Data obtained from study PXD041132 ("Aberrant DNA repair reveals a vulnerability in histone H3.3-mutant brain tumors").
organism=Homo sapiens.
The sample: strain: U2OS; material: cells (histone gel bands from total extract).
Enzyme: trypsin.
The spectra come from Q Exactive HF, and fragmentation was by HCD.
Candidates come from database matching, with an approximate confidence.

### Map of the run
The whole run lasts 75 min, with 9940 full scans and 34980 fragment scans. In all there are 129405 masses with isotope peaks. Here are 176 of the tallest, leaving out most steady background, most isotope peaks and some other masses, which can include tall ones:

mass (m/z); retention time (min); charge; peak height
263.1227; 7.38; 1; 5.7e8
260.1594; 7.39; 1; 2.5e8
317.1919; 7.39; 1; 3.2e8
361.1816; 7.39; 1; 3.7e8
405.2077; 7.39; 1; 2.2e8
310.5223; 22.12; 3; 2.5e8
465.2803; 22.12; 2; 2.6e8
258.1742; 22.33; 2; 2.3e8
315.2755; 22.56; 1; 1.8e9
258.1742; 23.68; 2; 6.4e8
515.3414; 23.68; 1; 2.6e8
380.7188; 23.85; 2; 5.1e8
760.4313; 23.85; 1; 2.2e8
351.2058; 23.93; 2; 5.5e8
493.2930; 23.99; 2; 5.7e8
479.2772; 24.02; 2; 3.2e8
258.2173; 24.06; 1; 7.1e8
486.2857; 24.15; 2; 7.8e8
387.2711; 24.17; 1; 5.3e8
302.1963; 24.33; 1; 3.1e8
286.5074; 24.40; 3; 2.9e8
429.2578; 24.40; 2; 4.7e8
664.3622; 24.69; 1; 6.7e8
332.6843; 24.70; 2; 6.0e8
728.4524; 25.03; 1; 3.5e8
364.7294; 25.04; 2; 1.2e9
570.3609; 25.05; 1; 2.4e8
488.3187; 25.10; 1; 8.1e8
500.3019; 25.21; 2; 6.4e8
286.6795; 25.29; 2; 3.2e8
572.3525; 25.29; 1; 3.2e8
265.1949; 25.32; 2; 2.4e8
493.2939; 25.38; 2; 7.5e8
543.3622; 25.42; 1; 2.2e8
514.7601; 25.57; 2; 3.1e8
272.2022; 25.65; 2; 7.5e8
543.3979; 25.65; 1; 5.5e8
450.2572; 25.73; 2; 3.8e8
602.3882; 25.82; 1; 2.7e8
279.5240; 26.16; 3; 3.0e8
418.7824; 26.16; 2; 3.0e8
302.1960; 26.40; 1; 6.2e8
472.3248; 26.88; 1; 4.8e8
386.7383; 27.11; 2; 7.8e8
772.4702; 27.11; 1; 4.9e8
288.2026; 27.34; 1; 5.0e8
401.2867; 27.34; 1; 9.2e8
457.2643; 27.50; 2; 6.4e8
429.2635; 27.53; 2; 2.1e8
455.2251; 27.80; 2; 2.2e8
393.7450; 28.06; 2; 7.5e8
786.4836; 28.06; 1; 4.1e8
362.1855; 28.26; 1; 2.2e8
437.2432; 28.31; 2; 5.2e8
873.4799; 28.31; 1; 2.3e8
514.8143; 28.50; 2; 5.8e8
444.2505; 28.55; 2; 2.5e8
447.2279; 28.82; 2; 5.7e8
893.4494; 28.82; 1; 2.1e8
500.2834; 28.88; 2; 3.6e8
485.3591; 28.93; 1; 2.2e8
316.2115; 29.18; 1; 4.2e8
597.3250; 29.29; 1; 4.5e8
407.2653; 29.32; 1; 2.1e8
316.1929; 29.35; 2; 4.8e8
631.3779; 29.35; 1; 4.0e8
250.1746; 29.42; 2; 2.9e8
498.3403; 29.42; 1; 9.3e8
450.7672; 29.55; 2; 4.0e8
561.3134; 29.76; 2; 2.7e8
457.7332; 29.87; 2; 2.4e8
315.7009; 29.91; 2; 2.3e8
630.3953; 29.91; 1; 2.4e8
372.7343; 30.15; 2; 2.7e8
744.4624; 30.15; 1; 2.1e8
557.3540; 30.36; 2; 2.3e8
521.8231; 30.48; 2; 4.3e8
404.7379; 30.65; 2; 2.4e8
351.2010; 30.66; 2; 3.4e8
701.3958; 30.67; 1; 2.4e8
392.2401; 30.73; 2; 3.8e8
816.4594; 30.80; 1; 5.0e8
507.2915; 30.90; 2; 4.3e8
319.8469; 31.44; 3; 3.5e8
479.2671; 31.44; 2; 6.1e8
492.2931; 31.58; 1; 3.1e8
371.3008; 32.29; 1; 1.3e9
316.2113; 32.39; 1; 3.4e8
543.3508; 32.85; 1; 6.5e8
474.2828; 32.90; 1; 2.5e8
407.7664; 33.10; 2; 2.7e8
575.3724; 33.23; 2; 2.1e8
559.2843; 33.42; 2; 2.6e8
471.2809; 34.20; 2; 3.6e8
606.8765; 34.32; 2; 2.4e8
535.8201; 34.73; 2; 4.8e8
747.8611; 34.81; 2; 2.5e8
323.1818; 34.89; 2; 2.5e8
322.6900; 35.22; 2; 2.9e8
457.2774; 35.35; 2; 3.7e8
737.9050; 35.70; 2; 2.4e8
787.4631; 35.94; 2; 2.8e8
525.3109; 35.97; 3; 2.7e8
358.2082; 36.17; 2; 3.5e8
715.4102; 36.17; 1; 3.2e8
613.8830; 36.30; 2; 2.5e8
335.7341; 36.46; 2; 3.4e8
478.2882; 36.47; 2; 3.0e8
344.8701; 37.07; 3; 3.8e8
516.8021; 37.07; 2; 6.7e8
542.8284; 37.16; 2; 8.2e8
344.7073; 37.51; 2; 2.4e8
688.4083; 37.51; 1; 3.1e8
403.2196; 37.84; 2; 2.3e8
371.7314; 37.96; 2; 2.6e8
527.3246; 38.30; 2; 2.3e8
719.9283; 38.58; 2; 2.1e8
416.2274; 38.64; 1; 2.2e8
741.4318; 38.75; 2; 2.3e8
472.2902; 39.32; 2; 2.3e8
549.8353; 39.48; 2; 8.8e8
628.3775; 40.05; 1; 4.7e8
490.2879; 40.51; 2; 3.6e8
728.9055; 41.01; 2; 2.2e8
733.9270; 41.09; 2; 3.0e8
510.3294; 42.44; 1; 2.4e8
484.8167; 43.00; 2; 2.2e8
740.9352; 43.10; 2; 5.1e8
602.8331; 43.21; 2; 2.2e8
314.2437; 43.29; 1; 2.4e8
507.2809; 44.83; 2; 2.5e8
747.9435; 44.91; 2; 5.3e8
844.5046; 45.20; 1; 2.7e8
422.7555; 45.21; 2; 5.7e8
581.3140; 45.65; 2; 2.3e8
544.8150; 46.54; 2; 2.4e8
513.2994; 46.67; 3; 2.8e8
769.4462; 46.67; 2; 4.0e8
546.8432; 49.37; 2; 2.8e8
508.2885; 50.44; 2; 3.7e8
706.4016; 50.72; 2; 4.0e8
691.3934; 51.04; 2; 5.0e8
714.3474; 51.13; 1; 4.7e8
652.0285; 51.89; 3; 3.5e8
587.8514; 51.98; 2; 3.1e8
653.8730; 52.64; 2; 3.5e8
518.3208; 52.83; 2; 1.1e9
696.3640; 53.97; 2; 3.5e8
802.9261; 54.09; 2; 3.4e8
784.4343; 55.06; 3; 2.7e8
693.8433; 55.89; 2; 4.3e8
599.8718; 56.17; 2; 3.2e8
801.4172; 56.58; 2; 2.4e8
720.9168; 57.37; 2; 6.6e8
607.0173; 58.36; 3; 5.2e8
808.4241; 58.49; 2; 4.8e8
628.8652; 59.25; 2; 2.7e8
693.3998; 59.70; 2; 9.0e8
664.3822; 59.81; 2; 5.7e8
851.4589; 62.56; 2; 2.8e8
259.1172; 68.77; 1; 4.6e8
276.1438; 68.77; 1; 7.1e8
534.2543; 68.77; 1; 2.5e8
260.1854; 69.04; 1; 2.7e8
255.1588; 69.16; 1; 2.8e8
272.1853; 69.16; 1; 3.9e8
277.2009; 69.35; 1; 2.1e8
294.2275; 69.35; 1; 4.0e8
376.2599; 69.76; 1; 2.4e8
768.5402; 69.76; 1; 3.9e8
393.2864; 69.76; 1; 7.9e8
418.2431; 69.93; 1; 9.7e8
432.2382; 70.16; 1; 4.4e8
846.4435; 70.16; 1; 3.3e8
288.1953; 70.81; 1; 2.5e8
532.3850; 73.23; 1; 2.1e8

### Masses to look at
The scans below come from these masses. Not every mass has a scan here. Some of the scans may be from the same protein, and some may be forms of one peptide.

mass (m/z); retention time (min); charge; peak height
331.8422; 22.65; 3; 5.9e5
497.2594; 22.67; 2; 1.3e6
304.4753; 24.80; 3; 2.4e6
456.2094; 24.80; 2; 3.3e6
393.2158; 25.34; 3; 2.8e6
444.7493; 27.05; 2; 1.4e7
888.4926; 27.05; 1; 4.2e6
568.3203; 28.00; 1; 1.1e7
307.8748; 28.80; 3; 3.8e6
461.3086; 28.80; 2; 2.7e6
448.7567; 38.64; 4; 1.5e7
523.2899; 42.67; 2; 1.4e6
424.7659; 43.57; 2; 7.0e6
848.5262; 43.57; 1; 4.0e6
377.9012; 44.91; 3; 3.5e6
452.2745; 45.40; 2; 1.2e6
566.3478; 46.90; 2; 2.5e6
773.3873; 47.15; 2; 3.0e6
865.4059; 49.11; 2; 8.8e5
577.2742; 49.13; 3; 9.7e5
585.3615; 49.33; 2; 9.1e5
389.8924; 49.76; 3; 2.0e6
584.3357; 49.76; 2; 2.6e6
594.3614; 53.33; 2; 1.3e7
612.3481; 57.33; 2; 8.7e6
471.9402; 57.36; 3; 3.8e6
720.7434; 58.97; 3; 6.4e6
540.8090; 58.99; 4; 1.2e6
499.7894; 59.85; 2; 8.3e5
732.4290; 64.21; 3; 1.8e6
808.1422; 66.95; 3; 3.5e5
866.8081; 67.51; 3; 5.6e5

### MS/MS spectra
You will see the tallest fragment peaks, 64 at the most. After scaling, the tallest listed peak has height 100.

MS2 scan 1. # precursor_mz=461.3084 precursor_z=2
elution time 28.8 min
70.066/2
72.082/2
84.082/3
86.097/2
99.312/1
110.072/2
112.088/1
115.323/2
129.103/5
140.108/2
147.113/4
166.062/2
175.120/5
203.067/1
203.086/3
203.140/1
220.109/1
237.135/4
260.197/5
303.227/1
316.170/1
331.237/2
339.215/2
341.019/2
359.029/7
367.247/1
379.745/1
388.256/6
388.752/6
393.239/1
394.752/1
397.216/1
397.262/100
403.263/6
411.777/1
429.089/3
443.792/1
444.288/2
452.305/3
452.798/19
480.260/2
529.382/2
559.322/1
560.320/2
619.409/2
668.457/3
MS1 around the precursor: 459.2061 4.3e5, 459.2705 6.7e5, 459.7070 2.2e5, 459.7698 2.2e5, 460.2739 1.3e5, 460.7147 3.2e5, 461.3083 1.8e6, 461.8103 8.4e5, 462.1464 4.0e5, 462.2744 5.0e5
Possible peptides: {"VHRLLRK": "95%"}
Protein: Histone H2A type 1-D (H2AC7, P20671) (or a close relative)
Peak identities: 147.113 y1+ +K, 529.382 y4+ +LLR, 411.777 y6++ +HR, 237.135 b2+ +VH, 393.239 b3+ +R, 619.409 b5+ +LL, 388.256 b6++ +R, 129.103 y1-H2O+, 668.457 y5-NH3+, 403.263 y6-NH3++, 379.745 b6-NH3++, 452.305 p-H2O++, 452.798 p-NH3++, 72.082 imm. V, 84.082 imm. K-NH3, 86.097 imm. L/I, 110.072 imm. H, 112.088 imm. R-NH3

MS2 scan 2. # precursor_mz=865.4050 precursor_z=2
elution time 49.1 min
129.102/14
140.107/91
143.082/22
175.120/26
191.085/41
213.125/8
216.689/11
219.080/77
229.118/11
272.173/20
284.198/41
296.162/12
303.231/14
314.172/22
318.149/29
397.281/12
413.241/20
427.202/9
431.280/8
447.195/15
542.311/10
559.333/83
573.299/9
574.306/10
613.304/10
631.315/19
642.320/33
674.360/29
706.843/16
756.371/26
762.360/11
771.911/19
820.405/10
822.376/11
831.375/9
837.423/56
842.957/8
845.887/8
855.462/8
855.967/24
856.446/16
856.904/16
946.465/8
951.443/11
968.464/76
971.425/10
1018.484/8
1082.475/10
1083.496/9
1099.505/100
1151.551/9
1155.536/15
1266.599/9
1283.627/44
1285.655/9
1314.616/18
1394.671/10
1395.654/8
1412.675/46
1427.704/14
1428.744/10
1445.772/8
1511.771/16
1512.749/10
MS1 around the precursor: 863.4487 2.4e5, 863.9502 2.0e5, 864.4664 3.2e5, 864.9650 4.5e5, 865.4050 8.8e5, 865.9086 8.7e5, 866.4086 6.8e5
Possible peptides: {"SMVEK[+56.0262]MMYDQRQK": "90%"}
Protein: Nuclear migration protein nudC (NUDC, Q9Y266)
Peak identities: 431.280 y3+ +RQK, 559.333 y4+ +Q, 674.360 y5+ +D, 837.423 y6+ +Y, 968.464 y7+ +M, 1099.505 y8+ +M, 1283.627 y9+ +K[+56.0262], 642.320 y9++, 1412.675 y10+ +E, 706.843 y10++, 756.371 y11++ +V, 219.080 b2+ +SM, 318.149 b3+ +V, 447.195 b4+ +E, 631.315 b5+ +K[+56.0262], 762.360 b6+ +M, 129.102 y1-H2O+, 542.311 y4-NH3+, 820.405 y6-NH3+, 951.443 y7-NH3+, 1082.475 y8-NH3+, 1266.599 y9-NH3+, 1394.671 y10-H2O+, 1395.654 y10-NH3+, 613.304 b5-H2O+, 191.085 a2+, 856.904 p-NH3++, 229.118 internal VE, 296.162 internal EK[+56.0262]-H2O, 314.172 internal EK[+56.0262], 413.241 internal VEK[+56.0262]

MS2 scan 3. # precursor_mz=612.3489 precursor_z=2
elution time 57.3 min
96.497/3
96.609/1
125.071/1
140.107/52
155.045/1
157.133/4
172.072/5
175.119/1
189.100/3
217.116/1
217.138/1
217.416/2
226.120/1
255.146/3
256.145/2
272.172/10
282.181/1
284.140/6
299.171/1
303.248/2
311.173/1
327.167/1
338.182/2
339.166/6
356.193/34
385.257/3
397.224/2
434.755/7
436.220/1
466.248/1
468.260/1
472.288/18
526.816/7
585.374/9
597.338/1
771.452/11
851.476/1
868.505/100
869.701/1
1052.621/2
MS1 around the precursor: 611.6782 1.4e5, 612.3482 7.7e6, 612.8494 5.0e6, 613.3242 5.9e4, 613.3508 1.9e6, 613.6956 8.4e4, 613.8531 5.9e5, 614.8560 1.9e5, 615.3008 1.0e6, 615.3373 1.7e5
Possible peptides: {"GNK[+56.0262]PWISLPR": "90%"}
Protein: Small ribosomal subunit protein eS4, X isoform (RPS4X, P62701) (or a close relative)
Peak identities: 175.119 y1+ +R, 272.172 y2+ +P, 385.257 y3+ +L, 472.288 y4+ +S, 585.374 y5+ +I, 771.452 y6+ +W, 868.505 y7+ +P, 434.755 y7++, 1052.621 y8+ +K[+56.0262], 526.816 y8++, 172.072 b2+ +GN, 356.193 b3+ +K[+56.0262], 255.146 y2-NH3+, 851.476 y7-NH3+, 155.045 b2-NH3+, 338.182 b3-H2O+, 339.166 b3-NH3+, 436.220 b4-NH3+, 256.145 internal PW-CO, 282.181 internal K[+56.0262]P, 284.140 internal PW, 299.171 internal NK[+56.0262], 397.224 internal PWI, 468.260 internal K[+56.0262]PW, 597.338 internal PWISL

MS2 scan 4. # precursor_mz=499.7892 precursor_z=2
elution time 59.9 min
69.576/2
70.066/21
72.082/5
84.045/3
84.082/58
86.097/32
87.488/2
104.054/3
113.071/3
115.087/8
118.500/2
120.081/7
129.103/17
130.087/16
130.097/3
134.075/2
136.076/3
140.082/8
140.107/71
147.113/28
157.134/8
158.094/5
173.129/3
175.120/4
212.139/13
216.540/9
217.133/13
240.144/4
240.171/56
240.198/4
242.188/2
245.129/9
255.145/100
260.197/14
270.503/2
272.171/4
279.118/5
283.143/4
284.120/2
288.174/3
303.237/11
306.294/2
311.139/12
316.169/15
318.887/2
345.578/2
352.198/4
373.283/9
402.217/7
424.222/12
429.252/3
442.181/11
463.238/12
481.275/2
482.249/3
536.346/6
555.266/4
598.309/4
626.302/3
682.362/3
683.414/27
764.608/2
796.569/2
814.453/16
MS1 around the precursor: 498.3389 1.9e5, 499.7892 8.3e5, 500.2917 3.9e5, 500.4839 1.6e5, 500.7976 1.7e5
Possible peptides: {"K[+56.0262]MFYLLK": "90%"}
Protein: Golgi-resident adenosine 3',5'-bisphosphate 3'-phosphatase (BPNT2, Q9NX62)
Peak identities: 147.113 y1+ +K, 260.197 y2+ +L, 373.283 y3+ +L, 536.346 y4+ +Y, 683.414 y5+ +F, 814.453 y6+ +M, 316.169 b2+ +K[+56.0262]M, 463.238 b3+ +F, 626.302 b4+ +Y, 129.103 y1-H2O+, 130.087 y1-NH3+, 242.188 y2-H2O+, 157.134 a1+, 288.174 a2+, 598.309 a4+, 424.222 internal FYL, 442.181 internal MFY, 555.266 internal MFYL, 84.082 imm. K-NH3, 86.097 imm. L/I, 104.054 imm. M, 120.081 imm. F, 136.076 imm. Y

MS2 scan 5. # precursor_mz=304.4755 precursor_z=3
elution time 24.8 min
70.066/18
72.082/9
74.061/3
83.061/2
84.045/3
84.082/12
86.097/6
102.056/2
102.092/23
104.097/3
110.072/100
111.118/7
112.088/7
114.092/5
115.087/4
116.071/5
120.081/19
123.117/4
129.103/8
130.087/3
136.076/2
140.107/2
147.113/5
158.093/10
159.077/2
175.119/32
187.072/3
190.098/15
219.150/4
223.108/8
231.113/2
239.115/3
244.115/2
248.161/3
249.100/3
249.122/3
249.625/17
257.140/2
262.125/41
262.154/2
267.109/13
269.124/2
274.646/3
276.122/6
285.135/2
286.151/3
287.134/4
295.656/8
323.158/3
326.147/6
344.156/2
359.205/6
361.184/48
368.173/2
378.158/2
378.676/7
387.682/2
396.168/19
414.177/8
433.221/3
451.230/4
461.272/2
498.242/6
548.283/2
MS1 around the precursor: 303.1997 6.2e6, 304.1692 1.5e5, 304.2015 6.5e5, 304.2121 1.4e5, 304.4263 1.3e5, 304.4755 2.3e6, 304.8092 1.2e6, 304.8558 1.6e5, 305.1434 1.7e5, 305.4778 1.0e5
Possible peptides: {"HEFHGER": "99%"}
Protein: Septin-10 (SEPTIN10, Q9P0V9)
Peak identities: 175.119 y1+ +R, 361.184 y3+ +GE, 498.242 y4+ +H, 249.625 y4++, 323.158 y5++ +F, 387.682 y6++ +E, 267.109 b2+ +HE, 414.177 b3+ +F, 276.122 b4++ +H, 158.093 y1-NH3+, 286.151 y2-H2O+, 287.134 y2-NH3+, 344.156 y3-NH3+, 378.676 y6-H2O++, 249.100 b2-H2O+, 396.168 b3-H2O+, 239.115 a2+, 159.077 internal GE-CO, 187.072 internal GE, 257.140 internal FH-CO, 285.135 internal FH, 84.045 imm. E-H2O, 102.056 imm. E, 110.072 imm. H, 112.088 imm. R-NH3, 120.081 imm. F

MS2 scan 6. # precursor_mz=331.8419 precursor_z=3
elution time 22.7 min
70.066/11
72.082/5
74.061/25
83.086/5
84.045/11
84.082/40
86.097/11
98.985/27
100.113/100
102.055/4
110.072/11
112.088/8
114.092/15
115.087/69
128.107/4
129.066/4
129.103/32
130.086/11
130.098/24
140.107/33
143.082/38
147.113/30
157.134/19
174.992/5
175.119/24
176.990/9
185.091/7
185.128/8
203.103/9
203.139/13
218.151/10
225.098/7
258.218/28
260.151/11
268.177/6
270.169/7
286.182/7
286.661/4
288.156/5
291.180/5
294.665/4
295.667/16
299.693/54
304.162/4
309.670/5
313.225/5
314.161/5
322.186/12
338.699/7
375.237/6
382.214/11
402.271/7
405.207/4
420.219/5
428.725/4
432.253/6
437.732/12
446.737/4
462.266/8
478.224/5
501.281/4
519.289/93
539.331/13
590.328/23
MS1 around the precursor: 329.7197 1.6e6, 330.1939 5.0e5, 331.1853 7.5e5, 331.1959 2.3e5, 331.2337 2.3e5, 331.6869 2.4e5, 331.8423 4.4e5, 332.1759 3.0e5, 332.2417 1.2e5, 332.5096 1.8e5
Possible peptides: {"TESHHK[+56.0262]AK": "90%"}
Protein: Histone H2A type 1-D (H2AC7, P20671) (or a close relative)
Peak identities: 147.113 y1+ +K, 74.061 y1++, 218.151 y2+ +A, 402.271 y3+ +K[+56.0262], 539.331 y4+ +H, 270.169 y4++, 338.699 y5++ +H, 382.214 y6++ +S, 446.737 y7++ +E, 129.103 y1-H2O+, 130.086 y1-NH3+, 437.732 y7-H2O++, 203.103 a2+, 84.045 imm. E-H2O, 84.082 imm. K-NH3, 102.055 imm. E, 110.072 imm. H

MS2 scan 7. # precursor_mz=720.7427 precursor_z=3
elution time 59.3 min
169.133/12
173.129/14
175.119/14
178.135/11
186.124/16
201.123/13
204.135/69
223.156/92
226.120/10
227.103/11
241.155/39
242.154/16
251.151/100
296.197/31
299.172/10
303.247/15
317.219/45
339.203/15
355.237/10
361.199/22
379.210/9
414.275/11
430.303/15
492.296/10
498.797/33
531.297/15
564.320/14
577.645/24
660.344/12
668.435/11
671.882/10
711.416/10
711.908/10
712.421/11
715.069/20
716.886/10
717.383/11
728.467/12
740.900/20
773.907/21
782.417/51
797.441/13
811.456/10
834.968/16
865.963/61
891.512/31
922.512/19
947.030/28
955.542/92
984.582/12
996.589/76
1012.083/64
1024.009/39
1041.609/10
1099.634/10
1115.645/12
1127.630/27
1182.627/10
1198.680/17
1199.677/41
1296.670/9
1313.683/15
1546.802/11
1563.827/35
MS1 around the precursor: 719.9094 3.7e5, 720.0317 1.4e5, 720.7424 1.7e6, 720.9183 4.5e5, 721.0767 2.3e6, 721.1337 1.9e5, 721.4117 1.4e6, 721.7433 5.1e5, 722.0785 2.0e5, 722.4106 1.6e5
Possible peptides: {"HLQLAIRNDEELNK[+56.0262]LLGK": "90%"}
Protein: Histone H2A type 1-D (H2AC7, P20671) (or a close relative)
Peak identities: 204.135 y2+ +GK, 317.219 y3+ +L, 430.303 y4+ +L, 728.467 y6+ +NK[+56.0262], 1099.634 y9+ +EEL, 834.968 y14++, 891.512 y15++ +L, 955.542 y16++ +Q, 1012.083 y17++ +L, 251.151 b2+ +HL, 379.210 b3+ +Q, 492.296 b4+ +L, 531.297 b9++, 660.344 b11++ +EE, 716.886 b12++ +L, 1546.802 b13+ +N, 773.907 b13++, 865.963 b14++ +K[+56.0262], 922.512 b15++ +L, 186.124 y2-H2O+, 947.030 y16-NH3++, 361.199 b3-H2O+, 223.156 a2+, 715.069 p-NH3+++, 299.172 internal NK[+56.0262], 355.237 internal LQL, 717.383 b12++ isotope

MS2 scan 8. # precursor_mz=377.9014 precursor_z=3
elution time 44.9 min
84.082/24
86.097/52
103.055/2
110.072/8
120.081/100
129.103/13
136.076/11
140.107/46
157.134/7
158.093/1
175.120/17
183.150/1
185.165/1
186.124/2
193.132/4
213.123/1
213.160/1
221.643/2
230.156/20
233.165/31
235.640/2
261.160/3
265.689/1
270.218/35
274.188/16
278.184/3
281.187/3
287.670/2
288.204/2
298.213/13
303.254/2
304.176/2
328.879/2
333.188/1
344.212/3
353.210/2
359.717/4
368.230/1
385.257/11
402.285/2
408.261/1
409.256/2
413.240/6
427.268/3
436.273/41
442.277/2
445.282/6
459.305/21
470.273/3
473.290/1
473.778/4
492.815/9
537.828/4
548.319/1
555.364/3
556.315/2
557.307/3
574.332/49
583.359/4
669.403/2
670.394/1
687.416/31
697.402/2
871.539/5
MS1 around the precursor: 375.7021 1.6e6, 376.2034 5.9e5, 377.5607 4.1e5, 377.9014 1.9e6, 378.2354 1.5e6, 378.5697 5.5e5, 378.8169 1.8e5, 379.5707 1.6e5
Possible peptides: {"FIK[+56.0262]IDGKVR": "65%", "FLK[+56.0262]IDGKVR": "25%"}
These differ only by I and L, which have the same mass.
Protein: Small ribosomal subunit protein eS4, X isoform (RPS4X, P62701) (or a close relative)
Peak identities, taking the likeliest candidate: 175.120 y1+ +R, 274.188 y2+ +V, 402.285 y3+ +K, 459.305 y4+ +G, 230.156 y4++, 574.332 y5+ +D, 287.670 y5++, 687.416 y6+ +I, 344.212 y6++, 871.539 y7+ +K[+56.0262], 436.273 y7++, 492.815 y8++ +I, 328.879 y8+++, 261.160 b2+ +FI, 445.282 b3+ +K[+56.0262], 158.093 y1-NH3+, 385.257 y3-NH3+, 193.132 y3-NH3++, 442.277 y4-NH3+, 221.643 y4-NH3++, 557.307 y5-NH3+, 669.403 y6-H2O+, 670.394 y6-NH3+, 427.268 b3-H2O+, 233.165 a2+, 186.124 internal GK, 270.218 internal IK[+56.0262]-CO, 298.213 internal IK[+56.0262], 413.240 internal K[+56.0262]ID, 84.082 imm. K-NH3, 86.097 imm. L/I, 120.081 imm. F

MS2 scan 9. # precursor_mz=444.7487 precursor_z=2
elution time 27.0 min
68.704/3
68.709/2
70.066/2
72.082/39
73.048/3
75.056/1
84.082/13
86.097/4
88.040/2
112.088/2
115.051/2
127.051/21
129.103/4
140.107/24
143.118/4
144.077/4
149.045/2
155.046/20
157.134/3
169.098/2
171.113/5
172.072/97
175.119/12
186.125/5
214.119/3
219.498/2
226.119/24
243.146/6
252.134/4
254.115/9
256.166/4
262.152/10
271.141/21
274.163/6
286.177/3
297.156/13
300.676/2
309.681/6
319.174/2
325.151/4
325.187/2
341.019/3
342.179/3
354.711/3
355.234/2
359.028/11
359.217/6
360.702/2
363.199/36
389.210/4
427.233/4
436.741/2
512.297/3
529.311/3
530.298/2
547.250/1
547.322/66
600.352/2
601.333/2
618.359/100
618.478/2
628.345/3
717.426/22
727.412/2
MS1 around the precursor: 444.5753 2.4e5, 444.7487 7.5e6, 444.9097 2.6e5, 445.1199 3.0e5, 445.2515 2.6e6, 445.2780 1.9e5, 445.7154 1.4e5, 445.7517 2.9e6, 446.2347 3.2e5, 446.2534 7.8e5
Possible peptides: {"GNVAK[+56.0262]TSR": "90%"}
Protein: Stress-associated endoplasmic reticulum protein 1 (SERP1, Q9Y6X1)
Peak identities: 175.119 y1+ +R, 262.152 y2+ +S, 363.199 y3+ +T, 547.322 y4+ +K[+56.0262], 274.163 y4++, 618.359 y5+ +A, 309.681 y5++, 717.426 y6+ +V, 359.217 y6++, 172.072 b2+ +GN, 271.141 b3+ +V, 342.179 b4+ +A, 529.311 y4-H2O+, 530.298 y4-NH3+, 600.352 y5-H2O+, 601.333 y5-NH3+, 300.676 y5-H2O++, 155.046 b2-NH3+, 254.115 b3-NH3+, 325.151 b4-NH3+, 144.077 a2+, 243.146 a3+, 143.118 internal VA-CO, 171.113 internal VA, 186.125 internal NV-CO, 214.119 internal NV, 256.166 internal AK[+56.0262], 286.177 internal K[+56.0262]T, 355.234 internal VAK[+56.0262], 72.082 imm. V, 112.088 imm. R-NH3

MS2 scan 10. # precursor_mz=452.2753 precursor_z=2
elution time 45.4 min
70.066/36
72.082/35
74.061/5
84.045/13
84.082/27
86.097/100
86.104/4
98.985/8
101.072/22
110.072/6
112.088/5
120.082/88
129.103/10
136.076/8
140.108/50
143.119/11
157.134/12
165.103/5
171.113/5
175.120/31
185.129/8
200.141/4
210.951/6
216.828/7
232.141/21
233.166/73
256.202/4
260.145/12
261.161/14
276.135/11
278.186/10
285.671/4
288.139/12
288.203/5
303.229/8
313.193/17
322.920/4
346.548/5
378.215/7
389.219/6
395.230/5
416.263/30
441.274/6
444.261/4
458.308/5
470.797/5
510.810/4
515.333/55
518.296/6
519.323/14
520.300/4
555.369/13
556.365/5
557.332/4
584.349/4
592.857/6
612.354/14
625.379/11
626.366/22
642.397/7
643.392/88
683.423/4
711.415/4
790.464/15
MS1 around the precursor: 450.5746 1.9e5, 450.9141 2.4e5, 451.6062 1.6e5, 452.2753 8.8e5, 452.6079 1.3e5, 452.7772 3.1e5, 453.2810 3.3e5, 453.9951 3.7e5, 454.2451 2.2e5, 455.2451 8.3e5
Possible peptides: {"LFQVK[+56.0262]GR": "90%"}
Protein: Gelsolin (GSN, P06396)
Peak identities: 175.120 y1+ +R, 232.141 y2+ +G, 416.263 y3+ +K[+56.0262], 515.333 y4+ +V, 643.392 y5+ +Q, 790.464 y6+ +F, 261.161 b2+ +LF, 389.219 b3+ +Q, 626.366 y5-NH3+, 711.415 b6-H2O+, 233.166 a2+, 276.135 internal FQ, 72.082 imm. V, 84.045 imm. Q-NH3, 86.097 imm. L/I, 101.072 imm. Q, 112.088 imm. R-NH3, 120.082 imm. F

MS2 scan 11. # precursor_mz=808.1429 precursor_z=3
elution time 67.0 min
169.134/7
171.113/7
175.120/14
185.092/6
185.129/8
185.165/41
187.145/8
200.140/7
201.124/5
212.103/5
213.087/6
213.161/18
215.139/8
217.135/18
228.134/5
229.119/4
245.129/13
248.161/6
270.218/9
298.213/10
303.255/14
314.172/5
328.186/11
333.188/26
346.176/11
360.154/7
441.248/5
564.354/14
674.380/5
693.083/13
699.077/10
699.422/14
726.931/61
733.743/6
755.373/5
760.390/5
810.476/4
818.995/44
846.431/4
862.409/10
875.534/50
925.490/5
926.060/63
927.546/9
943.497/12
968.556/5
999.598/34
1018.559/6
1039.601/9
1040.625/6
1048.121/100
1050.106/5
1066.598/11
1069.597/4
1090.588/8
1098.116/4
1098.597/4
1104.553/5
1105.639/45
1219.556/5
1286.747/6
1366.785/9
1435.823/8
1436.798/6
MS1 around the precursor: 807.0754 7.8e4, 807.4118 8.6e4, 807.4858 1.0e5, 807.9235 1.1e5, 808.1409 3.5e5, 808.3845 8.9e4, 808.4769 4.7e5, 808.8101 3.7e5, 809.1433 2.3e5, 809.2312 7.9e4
Possible peptides: {"VLDPFTIK[+56.0262]PLDRK[+56.0262]LILDSAR": "90%"}
Protein: Transketolase (TKT, P29401)
Peak identities: 175.120 y1+ +R, 333.188 y3+ +SA, 674.380 y6+ +ILD, 564.354 y9++ +RK[+56.0262]L, 726.931 y12++ +PLD, 818.995 y13++ +K[+56.0262], 875.534 y14++ +I, 926.060 y15++ +T, 999.598 y16++ +F, 1048.121 y17++ +P, 1105.639 y18++ +D, 213.161 b2+ +VL, 328.186 b3+ +D, 1435.823 y12-NH3+, 810.476 y13-NH3++, 1039.601 y17-NH3++, 185.165 a2+, 185.092 internal DP-CO, 187.145 internal TI-CO, 201.124 internal LD-CO, 213.087 internal DP, 215.139 internal TI, 217.135 internal PF-CO, 229.119 internal LD, 245.129 internal PF, 270.218 internal IK[+56.0262]-CO, 298.213 internal IK[+56.0262], 346.176 internal PFT, 360.154 internal DPF

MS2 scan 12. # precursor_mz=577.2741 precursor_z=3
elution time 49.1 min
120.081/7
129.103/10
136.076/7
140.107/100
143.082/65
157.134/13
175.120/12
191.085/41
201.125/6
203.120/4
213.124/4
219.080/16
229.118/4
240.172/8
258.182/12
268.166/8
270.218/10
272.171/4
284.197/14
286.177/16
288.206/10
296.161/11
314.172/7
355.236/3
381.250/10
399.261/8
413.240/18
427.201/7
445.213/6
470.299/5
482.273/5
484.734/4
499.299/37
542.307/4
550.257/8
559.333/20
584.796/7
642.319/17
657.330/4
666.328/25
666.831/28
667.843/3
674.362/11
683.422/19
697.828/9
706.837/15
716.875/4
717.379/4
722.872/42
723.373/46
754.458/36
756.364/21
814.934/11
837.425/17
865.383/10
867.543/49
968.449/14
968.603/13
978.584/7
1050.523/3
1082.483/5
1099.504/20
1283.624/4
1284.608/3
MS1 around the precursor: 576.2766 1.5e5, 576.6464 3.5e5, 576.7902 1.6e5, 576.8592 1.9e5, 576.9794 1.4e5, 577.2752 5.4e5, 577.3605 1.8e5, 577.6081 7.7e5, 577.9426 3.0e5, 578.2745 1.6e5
The same neutral mass as scan 2, at another charge and at about the same time. Recurring here: scan 2's y4+, y5+, y6+, y8+, y9+, y9++, y10++ and y11++.
Possible peptides: {"SMVEK[+56.0262]MMYDQRQK": "90%"}
Protein: Nuclear migration protein nudC (NUDC, Q9Y266)
Peak identities: 559.333 y4+, 674.362 y5+ +D, 837.425 y6+ +Y, 484.734 y7++ +M, 1099.504 y8+ +M, 550.257 y8++, 1283.624 y9+ +K[+56.0262], 642.319 y9++, 706.837 y10++ +E, 756.364 y11++ +V, 219.080 b2+ +SM, 129.103 y1-H2O+, 542.307 y4-NH3+, 657.330 y5-NH3+, 1082.483 y8-NH3+, 697.828 y10-H2O++, 191.085 a2+, 413.240 internal VEK[+56.0262], 427.201 internal EK[+56.0262]M-H2O, 445.213 internal EK[+56.0262]M, 136.076 imm. Y

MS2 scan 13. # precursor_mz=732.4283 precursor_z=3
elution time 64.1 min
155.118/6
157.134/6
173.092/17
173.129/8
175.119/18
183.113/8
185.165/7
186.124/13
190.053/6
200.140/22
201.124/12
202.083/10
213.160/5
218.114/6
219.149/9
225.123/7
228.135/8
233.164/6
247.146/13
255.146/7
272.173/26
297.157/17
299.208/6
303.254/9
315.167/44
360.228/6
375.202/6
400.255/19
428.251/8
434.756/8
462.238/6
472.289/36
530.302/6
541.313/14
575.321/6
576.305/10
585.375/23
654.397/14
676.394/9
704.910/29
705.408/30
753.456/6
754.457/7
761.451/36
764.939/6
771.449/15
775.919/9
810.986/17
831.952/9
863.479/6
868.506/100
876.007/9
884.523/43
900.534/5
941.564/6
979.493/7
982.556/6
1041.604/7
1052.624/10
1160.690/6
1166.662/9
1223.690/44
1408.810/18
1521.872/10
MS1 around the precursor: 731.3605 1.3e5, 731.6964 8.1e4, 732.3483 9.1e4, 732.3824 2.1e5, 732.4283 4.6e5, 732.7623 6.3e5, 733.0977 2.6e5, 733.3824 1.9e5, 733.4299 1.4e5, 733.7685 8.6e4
Relative to scan 3, the neutral mass is about 971.58 Da heavier. Shared peaks include scan 3's y1+, y2+, y4+, y5+, y6+, y7+, y7++ and y8+.
Possible peptides: {"LSNIFVIGKGNK[+56.0262]PWISLPR": "90%"}
Protein: Small ribosomal subunit protein eS4, X isoform (RPS4X, P62701)
Peak identities: 175.119 y1+ +R, 272.173 y2+ +P, 472.289 y4+ +SL, 585.375 y5+ +I, 771.449 y6+ +W, 868.506 y7+ +P, 434.756 y7++, 1052.624 y8+ +K[+56.0262], 1166.662 y9+ +N, 1223.690 y10+ +G, 676.394 y11++ +K, 1408.810 y12+ +G, 704.910 y12++, 761.451 y13++ +I, 810.986 y14++ +V, 884.523 y15++ +F, 1041.604 y18++ +SNI, 201.124 b2+ +LS, 315.167 b3+ +N, 428.251 b4+ +I, 575.321 b5+ +F, 255.146 y2-NH3+, 228.135 y4-NH3++, 876.007 y15-NH3++, 183.113 b2-H2O+, 297.157 b3-H2O+, 173.129 a2+, 400.255 a4+, 185.165 internal VI-CO, 186.124 internal GK, 202.083 internal SN, 213.160 internal VI, 219.149 internal FV-CO, 247.146 internal FV, 299.208 internal IGK, 360.228 internal IFV, 375.202 internal NIF, 462.238 internal SNIF, 705.408 y12++ isotope

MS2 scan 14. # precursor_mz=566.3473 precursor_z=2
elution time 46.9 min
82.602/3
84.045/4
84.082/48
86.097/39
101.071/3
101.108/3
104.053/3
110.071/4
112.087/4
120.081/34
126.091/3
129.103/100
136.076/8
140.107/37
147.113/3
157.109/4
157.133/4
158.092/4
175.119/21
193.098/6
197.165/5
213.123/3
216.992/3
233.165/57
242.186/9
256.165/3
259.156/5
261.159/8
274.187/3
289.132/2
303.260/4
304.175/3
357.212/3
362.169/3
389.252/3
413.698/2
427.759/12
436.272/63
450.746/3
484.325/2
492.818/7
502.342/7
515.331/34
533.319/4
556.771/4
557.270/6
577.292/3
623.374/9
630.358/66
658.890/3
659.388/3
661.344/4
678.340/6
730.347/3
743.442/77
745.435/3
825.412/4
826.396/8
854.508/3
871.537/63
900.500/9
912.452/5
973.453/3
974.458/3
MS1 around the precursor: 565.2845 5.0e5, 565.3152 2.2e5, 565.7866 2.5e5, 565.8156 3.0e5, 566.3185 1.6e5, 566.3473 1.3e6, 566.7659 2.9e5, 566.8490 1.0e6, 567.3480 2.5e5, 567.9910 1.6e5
Possible peptides: {"FIKIDGK[+56.0262]VR": "65%", "FLKIDGK[+56.0262]VR": "25%"}
These differ only by I and L, which have the same mass.
Protein: Small ribosomal subunit protein eS4, X isoform (RPS4X, P62701) (or a close relative)
Peak identities, taking the likeliest candidate: 175.119 y1+ +R, 274.187 y2+ +V, 515.331 y4+ +GK[+56.0262], 630.358 y5+ +D, 743.442 y6+ +I, 871.537 y7+ +K, 436.272 y7++, 492.818 y8++ +I, 261.159 b2+ +FI, 389.252 b3+ +K, 502.342 b4+ +I, 157.109 y1-H2O+, 158.092 y1-NH3+, 854.508 y7-NH3+, 427.759 y7-NH3++, 484.325 b4-H2O+, 233.165 a2+, 242.186 internal IK, 357.212 internal KID, 84.082 imm. K-NH3, 86.097 imm. L/I, 101.108 imm. K, 112.087 imm. R-NH3, 120.081 imm. F

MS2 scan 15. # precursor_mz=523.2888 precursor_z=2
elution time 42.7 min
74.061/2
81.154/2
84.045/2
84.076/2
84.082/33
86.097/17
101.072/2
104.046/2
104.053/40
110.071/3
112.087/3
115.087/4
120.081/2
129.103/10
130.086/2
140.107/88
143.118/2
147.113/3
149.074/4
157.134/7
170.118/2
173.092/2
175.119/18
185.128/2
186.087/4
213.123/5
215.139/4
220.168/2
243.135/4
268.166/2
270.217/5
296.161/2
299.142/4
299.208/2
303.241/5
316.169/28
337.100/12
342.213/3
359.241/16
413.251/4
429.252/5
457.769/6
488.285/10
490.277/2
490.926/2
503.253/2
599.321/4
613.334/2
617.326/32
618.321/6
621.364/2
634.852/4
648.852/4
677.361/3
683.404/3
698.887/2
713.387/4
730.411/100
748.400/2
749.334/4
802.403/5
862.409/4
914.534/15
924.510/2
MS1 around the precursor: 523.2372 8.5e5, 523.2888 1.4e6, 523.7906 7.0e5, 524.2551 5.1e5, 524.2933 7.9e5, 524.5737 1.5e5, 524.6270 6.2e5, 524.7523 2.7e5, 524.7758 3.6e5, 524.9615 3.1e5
Possible peptides: {"MK[+56.0262]LEEK[+56.0262]R": "90%"}
Protein: Septin-10 (SEPTIN10, Q9P0V9) (or a close relative)
Peak identities: 175.119 y1+ +R, 359.241 y2+ +K[+56.0262], 488.285 y3+ +E, 617.326 y4+ +E, 730.411 y5+ +L, 914.534 y6+ +K[+56.0262], 457.769 y6++, 316.169 b2+ +MK[+56.0262], 429.252 b3+ +L, 342.213 y2-NH3+, 599.321 y4-H2O+, 713.387 y5-NH3+, 299.142 b2-NH3+, 215.139 internal LE-CO, 243.135 internal LE, 84.045 imm. E-H2O, 86.097 imm. L/I, 104.053 imm. M, 112.087 imm. R-NH3

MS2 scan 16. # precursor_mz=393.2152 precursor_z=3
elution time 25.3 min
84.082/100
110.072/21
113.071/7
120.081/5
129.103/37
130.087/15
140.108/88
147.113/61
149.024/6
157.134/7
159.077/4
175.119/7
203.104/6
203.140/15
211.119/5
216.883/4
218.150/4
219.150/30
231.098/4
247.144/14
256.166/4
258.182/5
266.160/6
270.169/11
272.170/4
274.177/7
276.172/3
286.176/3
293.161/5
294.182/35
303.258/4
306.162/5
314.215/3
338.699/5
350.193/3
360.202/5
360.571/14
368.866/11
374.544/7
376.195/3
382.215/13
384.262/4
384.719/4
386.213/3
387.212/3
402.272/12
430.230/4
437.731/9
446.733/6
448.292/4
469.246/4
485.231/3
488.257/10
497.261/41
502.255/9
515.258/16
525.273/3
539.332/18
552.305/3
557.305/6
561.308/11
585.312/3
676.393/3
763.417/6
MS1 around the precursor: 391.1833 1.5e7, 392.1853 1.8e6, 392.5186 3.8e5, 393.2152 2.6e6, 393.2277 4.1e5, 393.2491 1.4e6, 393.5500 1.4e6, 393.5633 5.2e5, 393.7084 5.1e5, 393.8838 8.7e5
Against scan 6, this peptide measures about 184.12 Da heavier. The peaks in common include scan 6's y1+, y2+, y3+, y4+, y4++, y5++, y6++ and y7++.
Possible peptides: {"K[+56.0262]TESHHK[+56.0262]AK": "75%", "[+56.0262]-KTESHHK[+56.0262]AK": "10%"}
Localization is not certain.
Protein: Histone H2A type 1-D (H2AC7, P20671) (or a close relative)
Peak identities, taking the likeliest candidate: 147.113 y1+ +K, 218.150 y2+ +A, 402.272 y3+ +K[+56.0262], 539.332 y4+ +H, 270.169 y4++, 676.393 y5+ +H, 338.699 y5++, 763.417 y6+ +S, 382.215 y6++, 446.733 y7++ +E, 497.261 y8++ +T, 286.176 b2+ +K[+56.0262]T, 502.255 b4+ +ES, 129.103 y1-H2O+, 130.087 y1-NH3+, 384.262 y3-H2O+, 437.731 y7-H2O++, 488.257 y8-H2O++, 485.231 b4-NH3+, 157.134 a1+, 258.182 a2+, 387.212 p-H2O+++, 84.082 imm. K-NH3, 110.072 imm. H

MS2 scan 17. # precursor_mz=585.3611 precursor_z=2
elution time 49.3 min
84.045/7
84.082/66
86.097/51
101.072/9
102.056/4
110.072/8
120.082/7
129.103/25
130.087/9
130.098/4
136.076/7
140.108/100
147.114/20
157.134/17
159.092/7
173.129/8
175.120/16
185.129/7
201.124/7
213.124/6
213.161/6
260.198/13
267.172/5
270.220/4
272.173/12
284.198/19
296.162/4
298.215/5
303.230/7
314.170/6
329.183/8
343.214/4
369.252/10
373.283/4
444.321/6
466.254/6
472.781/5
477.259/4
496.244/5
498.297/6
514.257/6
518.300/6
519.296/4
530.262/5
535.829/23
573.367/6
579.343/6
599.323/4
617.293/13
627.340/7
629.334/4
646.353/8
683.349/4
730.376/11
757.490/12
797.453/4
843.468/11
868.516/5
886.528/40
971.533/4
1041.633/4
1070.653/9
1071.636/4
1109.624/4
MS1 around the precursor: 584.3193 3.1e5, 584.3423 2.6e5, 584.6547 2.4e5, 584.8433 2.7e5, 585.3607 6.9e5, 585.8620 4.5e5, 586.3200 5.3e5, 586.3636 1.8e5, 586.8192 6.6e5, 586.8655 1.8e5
Possible peptides: {"VK[+56.0262]EK[+56.0262]EAILK": "90%"}
Protein: Septin-10 (SEPTIN10, Q9P0V9)
Peak identities: 147.114 y1+ +K, 260.198 y2+ +L, 373.283 y3+ +I, 444.321 y4+ +A, 573.367 y5+ +E, 757.490 y6+ +K[+56.0262], 886.528 y7+ +E, 1070.653 y8+ +K[+56.0262], 535.829 y8++, 284.198 b2+ +VK[+56.0262], 129.103 y1-H2O+, 130.087 y1-NH3+, 868.516 y7-H2O+, 267.172 b2-NH3+, 296.162 internal EAI-H2O, 298.215 internal AIL, 314.170 internal EAI, 498.297 internal K[+56.0262]EK[+56.0262], 514.257 internal EK[+56.0262]EA, 627.340 internal K[+56.0262]EK[+56.0262]E, 84.045 imm. E-H2O, 84.082 imm. K-NH3, 86.097 imm. L/I, 102.056 imm. E

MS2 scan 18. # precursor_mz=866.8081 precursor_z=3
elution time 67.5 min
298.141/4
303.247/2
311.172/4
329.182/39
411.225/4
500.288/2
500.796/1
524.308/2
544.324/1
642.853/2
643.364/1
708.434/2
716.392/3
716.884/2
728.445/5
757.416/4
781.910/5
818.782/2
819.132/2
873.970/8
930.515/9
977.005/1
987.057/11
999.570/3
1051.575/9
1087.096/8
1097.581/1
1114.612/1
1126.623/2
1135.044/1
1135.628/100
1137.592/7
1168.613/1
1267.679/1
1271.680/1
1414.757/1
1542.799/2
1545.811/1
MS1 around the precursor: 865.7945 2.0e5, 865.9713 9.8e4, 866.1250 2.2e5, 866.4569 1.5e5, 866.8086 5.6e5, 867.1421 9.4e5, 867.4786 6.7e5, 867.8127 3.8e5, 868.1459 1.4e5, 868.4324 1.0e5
Possible peptides: {"SGK[+56.0262]PAELLK[+56.0262]MFGIDRDAIAQAVR": "90%"}
Protein: Transketolase (TKT, P29401)
Peak identities: 544.324 y5+, 728.445 y7+ +AI, 999.570 y9+ +RD, 500.288 y9++, 1114.612 y10+ +D, 642.853 y12++ +GI, 716.392 y13++ +F, 781.910 y14++ +M, 873.970 y15++ +K[+56.0262], 930.515 y16++ +L, 987.057 y17++ +L, 1051.575 y18++ +E, 1087.096 y19++ +A, 1135.628 y20++ +P, 757.416 y20+++, 329.182 b3+ +SGK[+56.0262], 1097.581 y10-NH3+, 1267.679 y12-NH3+, 1414.757 y13-NH3+, 1126.623 y20-H2O++, 311.172 b3-H2O+, 298.141 internal PAE, 411.225 internal PAEL, 524.308 internal PAELL, 708.434 internal PAELLK[+56.0262]

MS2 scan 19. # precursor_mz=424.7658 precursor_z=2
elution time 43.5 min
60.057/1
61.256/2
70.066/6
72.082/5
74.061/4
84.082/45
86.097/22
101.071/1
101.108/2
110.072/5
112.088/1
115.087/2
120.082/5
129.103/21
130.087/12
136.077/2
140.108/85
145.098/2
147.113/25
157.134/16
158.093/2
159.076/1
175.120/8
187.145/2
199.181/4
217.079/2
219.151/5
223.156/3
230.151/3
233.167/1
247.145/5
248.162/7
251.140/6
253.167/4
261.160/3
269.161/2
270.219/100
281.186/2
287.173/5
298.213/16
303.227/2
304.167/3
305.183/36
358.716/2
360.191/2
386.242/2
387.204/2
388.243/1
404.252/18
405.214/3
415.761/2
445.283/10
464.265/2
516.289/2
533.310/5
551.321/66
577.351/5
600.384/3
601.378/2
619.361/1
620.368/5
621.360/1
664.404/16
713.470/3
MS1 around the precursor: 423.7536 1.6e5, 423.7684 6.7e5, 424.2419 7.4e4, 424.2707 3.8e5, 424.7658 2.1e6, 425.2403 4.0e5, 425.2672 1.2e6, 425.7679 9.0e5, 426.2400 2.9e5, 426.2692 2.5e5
Possible peptides: {"K[+56.0262]IFVGTK": "90%"}
Protein: Small ribosomal subunit protein eS4, X isoform (RPS4X, P62701)
Peak identities: 147.113 y1+ +K, 248.162 y2+ +T, 305.183 y3+ +G, 404.252 y4+ +V, 551.321 y5+ +F, 664.404 y6+ +I, 298.213 b2+ +K[+56.0262]I, 445.283 b3+ +F, 601.378 b5+ +VG, 129.103 y1-H2O+, 130.087 y1-NH3+, 230.151 y2-H2O+, 287.173 y3-H2O+, 386.242 y4-H2O+, 533.310 y5-H2O+, 281.186 b2-NH3+, 157.134 a1+, 270.219 a2+, 415.761 p-H2O++, 159.076 internal GT, 219.151 internal FV-CO, 233.167 internal IF-CO, 247.145 internal FV, 261.160 internal IF, 304.167 internal FVG, 405.214 internal FVGT, 72.082 imm. V, 74.061 imm. T, 84.082 imm. K-NH3, 86.097 imm. L/I, 101.108 imm. K, 120.082 imm. F

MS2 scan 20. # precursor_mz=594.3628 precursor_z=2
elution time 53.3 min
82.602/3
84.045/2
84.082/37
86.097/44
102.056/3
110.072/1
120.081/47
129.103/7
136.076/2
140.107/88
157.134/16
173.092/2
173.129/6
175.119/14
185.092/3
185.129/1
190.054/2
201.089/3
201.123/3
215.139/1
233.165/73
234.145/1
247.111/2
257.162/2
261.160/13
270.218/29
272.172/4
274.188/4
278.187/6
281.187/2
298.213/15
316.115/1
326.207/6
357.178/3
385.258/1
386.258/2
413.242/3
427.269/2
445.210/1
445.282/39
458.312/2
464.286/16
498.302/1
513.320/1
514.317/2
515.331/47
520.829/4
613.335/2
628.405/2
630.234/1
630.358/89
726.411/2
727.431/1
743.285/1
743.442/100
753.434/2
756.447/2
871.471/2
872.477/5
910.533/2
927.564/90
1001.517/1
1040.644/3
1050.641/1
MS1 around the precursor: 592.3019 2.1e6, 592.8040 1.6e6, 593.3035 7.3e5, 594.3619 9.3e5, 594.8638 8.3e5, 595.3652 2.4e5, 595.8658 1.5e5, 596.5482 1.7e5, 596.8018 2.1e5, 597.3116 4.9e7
Possible peptides: {"FIK[+56.0262]IDGK[+56.0262]VR": "65%", "FLK[+56.0262]IDGK[+56.0262]VR": "25%"}
These differ only by I and L, which have the same mass.
Protein: Small ribosomal subunit protein eS4, X isoform (RPS4X, P62701) (or a close relative)
Peak identities, taking the likeliest candidate: 175.119 y1+ +R, 274.188 y2+ +V, 458.312 y3+ +K[+56.0262], 515.331 y4+ +G, 630.358 y5+ +D, 743.442 y6+ +I, 927.564 y7+ +K[+56.0262], 464.286 y7++, 1040.644 y8+ +I, 520.829 y8++, 261.160 b2+ +FI, 445.282 b3+ +K[+56.0262], 257.162 y2-NH3+, 498.302 y4-NH3+, 613.335 y5-NH3+, 726.411 y6-NH3+, 910.533 y7-NH3+, 427.269 b3-H2O+, 233.165 a2+, 270.218 internal IK[+56.0262]-CO, 298.213 internal IK[+56.0262], 357.178 internal DGK[+56.0262], 413.242 internal K[+56.0262]ID, 86.097 imm. L/I, 120.081 imm. F

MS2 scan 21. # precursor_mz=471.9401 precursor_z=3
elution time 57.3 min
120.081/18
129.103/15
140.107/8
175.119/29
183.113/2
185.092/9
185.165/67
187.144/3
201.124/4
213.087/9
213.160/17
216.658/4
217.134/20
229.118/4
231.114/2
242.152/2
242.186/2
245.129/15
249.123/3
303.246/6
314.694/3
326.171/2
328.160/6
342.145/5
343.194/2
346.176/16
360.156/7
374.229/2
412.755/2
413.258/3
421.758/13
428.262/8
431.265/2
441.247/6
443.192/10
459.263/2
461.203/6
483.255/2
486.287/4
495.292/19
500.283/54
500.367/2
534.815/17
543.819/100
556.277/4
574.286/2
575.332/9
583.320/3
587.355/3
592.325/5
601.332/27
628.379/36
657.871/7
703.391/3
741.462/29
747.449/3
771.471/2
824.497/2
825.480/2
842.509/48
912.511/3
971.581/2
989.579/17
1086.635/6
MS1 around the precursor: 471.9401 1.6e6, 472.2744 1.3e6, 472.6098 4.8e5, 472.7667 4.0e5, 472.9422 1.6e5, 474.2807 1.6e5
Against scan 11, this peptide measures about 1008.61 Da lighter. The peaks in common include scan 11's b2+ and y1+. Shifted by that mass, divided by the ion's charge: that scan's y13++ to 314.694 (y5++ here), y15++ to 421.758 (y7++ here), y16++ to 495.292 (y8++ here), y17++ to 543.819 (y9++ here), y18++ to 601.332 (y10++ here).
Possible peptides: {"VLDPFTIKPLDR": "99%"}
Protein: Transketolase (TKT, P29401)
Peak identities: 175.119 y1+ +R, 500.283 y4+ +PLD, 628.379 y5+ +K, 314.694 y5++, 741.462 y6+ +I, 842.509 y7+ +T, 421.758 y7++, 989.579 y8+ +F, 495.292 y8++, 1086.635 y9+ +P, 543.819 y9++, 601.332 y10++ +D, 657.871 y11++ +L, 213.160 b2+ +VL, 483.255 y4-NH3+, 824.497 y7-H2O+, 825.480 y7-NH3+, 412.755 y7-H2O++, 486.287 y8-H2O++, 534.815 y9-H2O++, 592.325 y10-H2O++, 185.165 a2+, 185.092 internal DP-CO, 201.124 internal LD-CO, 213.087 internal DP, 217.134 internal PF-CO, 229.118 internal LD, 231.114 internal FT-H2O, 242.186 internal IK, 245.129 internal PF, 249.123 internal FT, 326.171 internal LDP, 346.176 internal PFT, 360.156 internal DPF, 459.263 internal PFTI, 461.203 internal DPFT, 587.355 internal PFTIK, 120.081 imm. F

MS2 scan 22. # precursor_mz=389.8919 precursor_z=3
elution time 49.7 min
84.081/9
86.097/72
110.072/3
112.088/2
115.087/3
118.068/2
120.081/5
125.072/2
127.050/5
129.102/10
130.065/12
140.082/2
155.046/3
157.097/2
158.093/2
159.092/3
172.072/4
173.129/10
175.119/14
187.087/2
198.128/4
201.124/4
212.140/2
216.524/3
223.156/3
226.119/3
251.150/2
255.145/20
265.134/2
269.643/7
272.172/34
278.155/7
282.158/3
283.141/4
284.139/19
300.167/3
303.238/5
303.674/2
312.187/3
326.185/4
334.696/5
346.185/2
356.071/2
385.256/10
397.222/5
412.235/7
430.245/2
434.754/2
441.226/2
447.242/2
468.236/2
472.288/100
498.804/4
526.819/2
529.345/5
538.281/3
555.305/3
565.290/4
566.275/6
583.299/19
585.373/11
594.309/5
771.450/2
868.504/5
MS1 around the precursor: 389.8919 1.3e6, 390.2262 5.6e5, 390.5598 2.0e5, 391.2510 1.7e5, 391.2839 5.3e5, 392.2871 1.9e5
Compared with scan 3, this peptide measures about 56.03 Da lighter. Shared peaks include that scan's y1+, y2+, y3+, y4+, y5+, y6+, y7+ and y7++. Shifted by that mass, divided by the ion's charge: that scan's b3+ to 300.167, y8++ to 498.804.
Possible peptides: {"GNKPWISLPR": "99%"}
Protein: Small ribosomal subunit protein eS4, X isoform (RPS4X, P62701) (or a close relative)
Peak identities: 175.119 y1+ +R, 272.172 y2+ +P, 385.256 y3+ +L, 472.288 y4+ +S, 585.373 y5+ +I, 771.450 y6+ +W, 868.504 y7+ +P, 434.754 y7++, 498.804 y8++ +K, 172.072 b2+ +GN, 300.167 b3+ +K, 397.222 b4+ +P, 583.299 b5+ +W, 158.093 y1-NH3+, 255.145 y2-NH3+, 155.046 b2-NH3+, 282.158 b3-H2O+, 283.141 b3-NH3+, 565.290 b5-H2O+, 566.275 b5-NH3+, 555.305 a5+, 173.129 internal IS-CO, 201.124 internal IS, 284.139 internal PW, 412.235 internal KPW, 84.081 imm. K-NH3, 86.097 imm. L/I, 112.088 imm. R-NH3, 159.092 imm. W

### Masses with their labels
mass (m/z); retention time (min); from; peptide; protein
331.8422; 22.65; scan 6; TESHHK[+56.0262]AK; H2AC7 (or a close relative)
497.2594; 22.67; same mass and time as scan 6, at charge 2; TESHHK[+56.0262]AK; H2AC7 (or a close relative)
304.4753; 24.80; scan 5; HEFHGER; SEPTIN10
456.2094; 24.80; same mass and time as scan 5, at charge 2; HEFHGER; SEPTIN10
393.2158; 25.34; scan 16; K[+56.0262]TESHHK[+56.0262]AK (site uncertain); H2AC7 (or a close relative)
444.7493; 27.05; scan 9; GNVAK[+56.0262]TSR; SERP1
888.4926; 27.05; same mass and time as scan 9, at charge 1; GNVAK[+56.0262]TSR; SERP1
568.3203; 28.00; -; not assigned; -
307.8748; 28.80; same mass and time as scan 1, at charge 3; VHRLLRK; H2AC7 (or a close relative)
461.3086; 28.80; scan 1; VHRLLRK; H2AC7 (or a close relative)
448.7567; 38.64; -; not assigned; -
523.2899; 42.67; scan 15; MK[+56.0262]LEEK[+56.0262]R; SEPTIN10 (or a close relative)
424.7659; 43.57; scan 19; K[+56.0262]IFVGTK; RPS4X
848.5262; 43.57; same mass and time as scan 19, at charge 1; K[+56.0262]IFVGTK; RPS4X
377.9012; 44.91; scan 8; FIK[+56.0262]IDGKVR (I or L uncertain); RPS4X (or a close relative)
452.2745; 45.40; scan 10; LFQVK[+56.0262]GR; GSN
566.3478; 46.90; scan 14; FIKIDGK[+56.0262]VR (I or L uncertain); RPS4X (or a close relative)
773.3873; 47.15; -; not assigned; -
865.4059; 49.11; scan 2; SMVEK[+56.0262]MMYDQRQK; NUDC
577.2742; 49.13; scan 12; SMVEK[+56.0262]MMYDQRQK; NUDC
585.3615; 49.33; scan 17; VK[+56.0262]EK[+56.0262]EAILK; SEPTIN10
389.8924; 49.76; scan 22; GNKPWISLPR; RPS4X (or a close relative)
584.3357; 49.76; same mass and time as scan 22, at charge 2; GNKPWISLPR; RPS4X (or a close relative)
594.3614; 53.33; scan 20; FIK[+56.0262]IDGK[+56.0262]VR (I or L uncertain); RPS4X (or a close relative)
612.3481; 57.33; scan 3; GNK[+56.0262]PWISLPR; RPS4X (or a close relative)
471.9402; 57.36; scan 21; VLDPFTIKPLDR; TKT
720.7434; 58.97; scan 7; HLQLAIRNDEELNK[+56.0262]LLGK; H2AC7 (or a close relative)
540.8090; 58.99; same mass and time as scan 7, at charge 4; HLQLAIRNDEELNK[+56.0262]LLGK; H2AC7 (or a close relative)
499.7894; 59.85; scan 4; K[+56.0262]MFYLLK; BPNT2
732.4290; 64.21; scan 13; LSNIFVIGKGNK[+56.0262]PWISLPR; RPS4X
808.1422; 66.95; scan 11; VLDPFTIK[+56.0262]PLDRK[+56.0262]LILDSAR; TKT
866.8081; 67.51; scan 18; SGK[+56.0262]PAELLK[+56.0262]MFGIDRDAIAQAVR; TKT

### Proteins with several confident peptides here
- Scans 1, 6, 7 and 16: 4 peptides of Histone H2A type 1-D (H2AC7, P20671). These scans cover residues 31-37, 83-100 and 120-128 of its 130 residues. Each could also come from a close relative.
- Scans 3, 8, 13, 14, 19, 20 and 22: 4 peptides of Small ribosomal subunit protein eS4, X isoform (RPS4X, P62701). These scans cover residues 69-77, 128-134 and 222-240 of its 263 residues. 2 of the peptides could also come from a close relative.
- Scans 5, 15 and 17: 3 peptides of Septin-10 (SEPTIN10, Q9P0V9). These scans cover residues 353-359, 374-382 and 404-410 of its 454 residues. 1 of the peptides could also come from a close relative.
- Scans 11, 18 and 21: 3 peptides of Transketolase (TKT, P29401). These scans cover residues 531-550 and 595-617 of its 623 residues.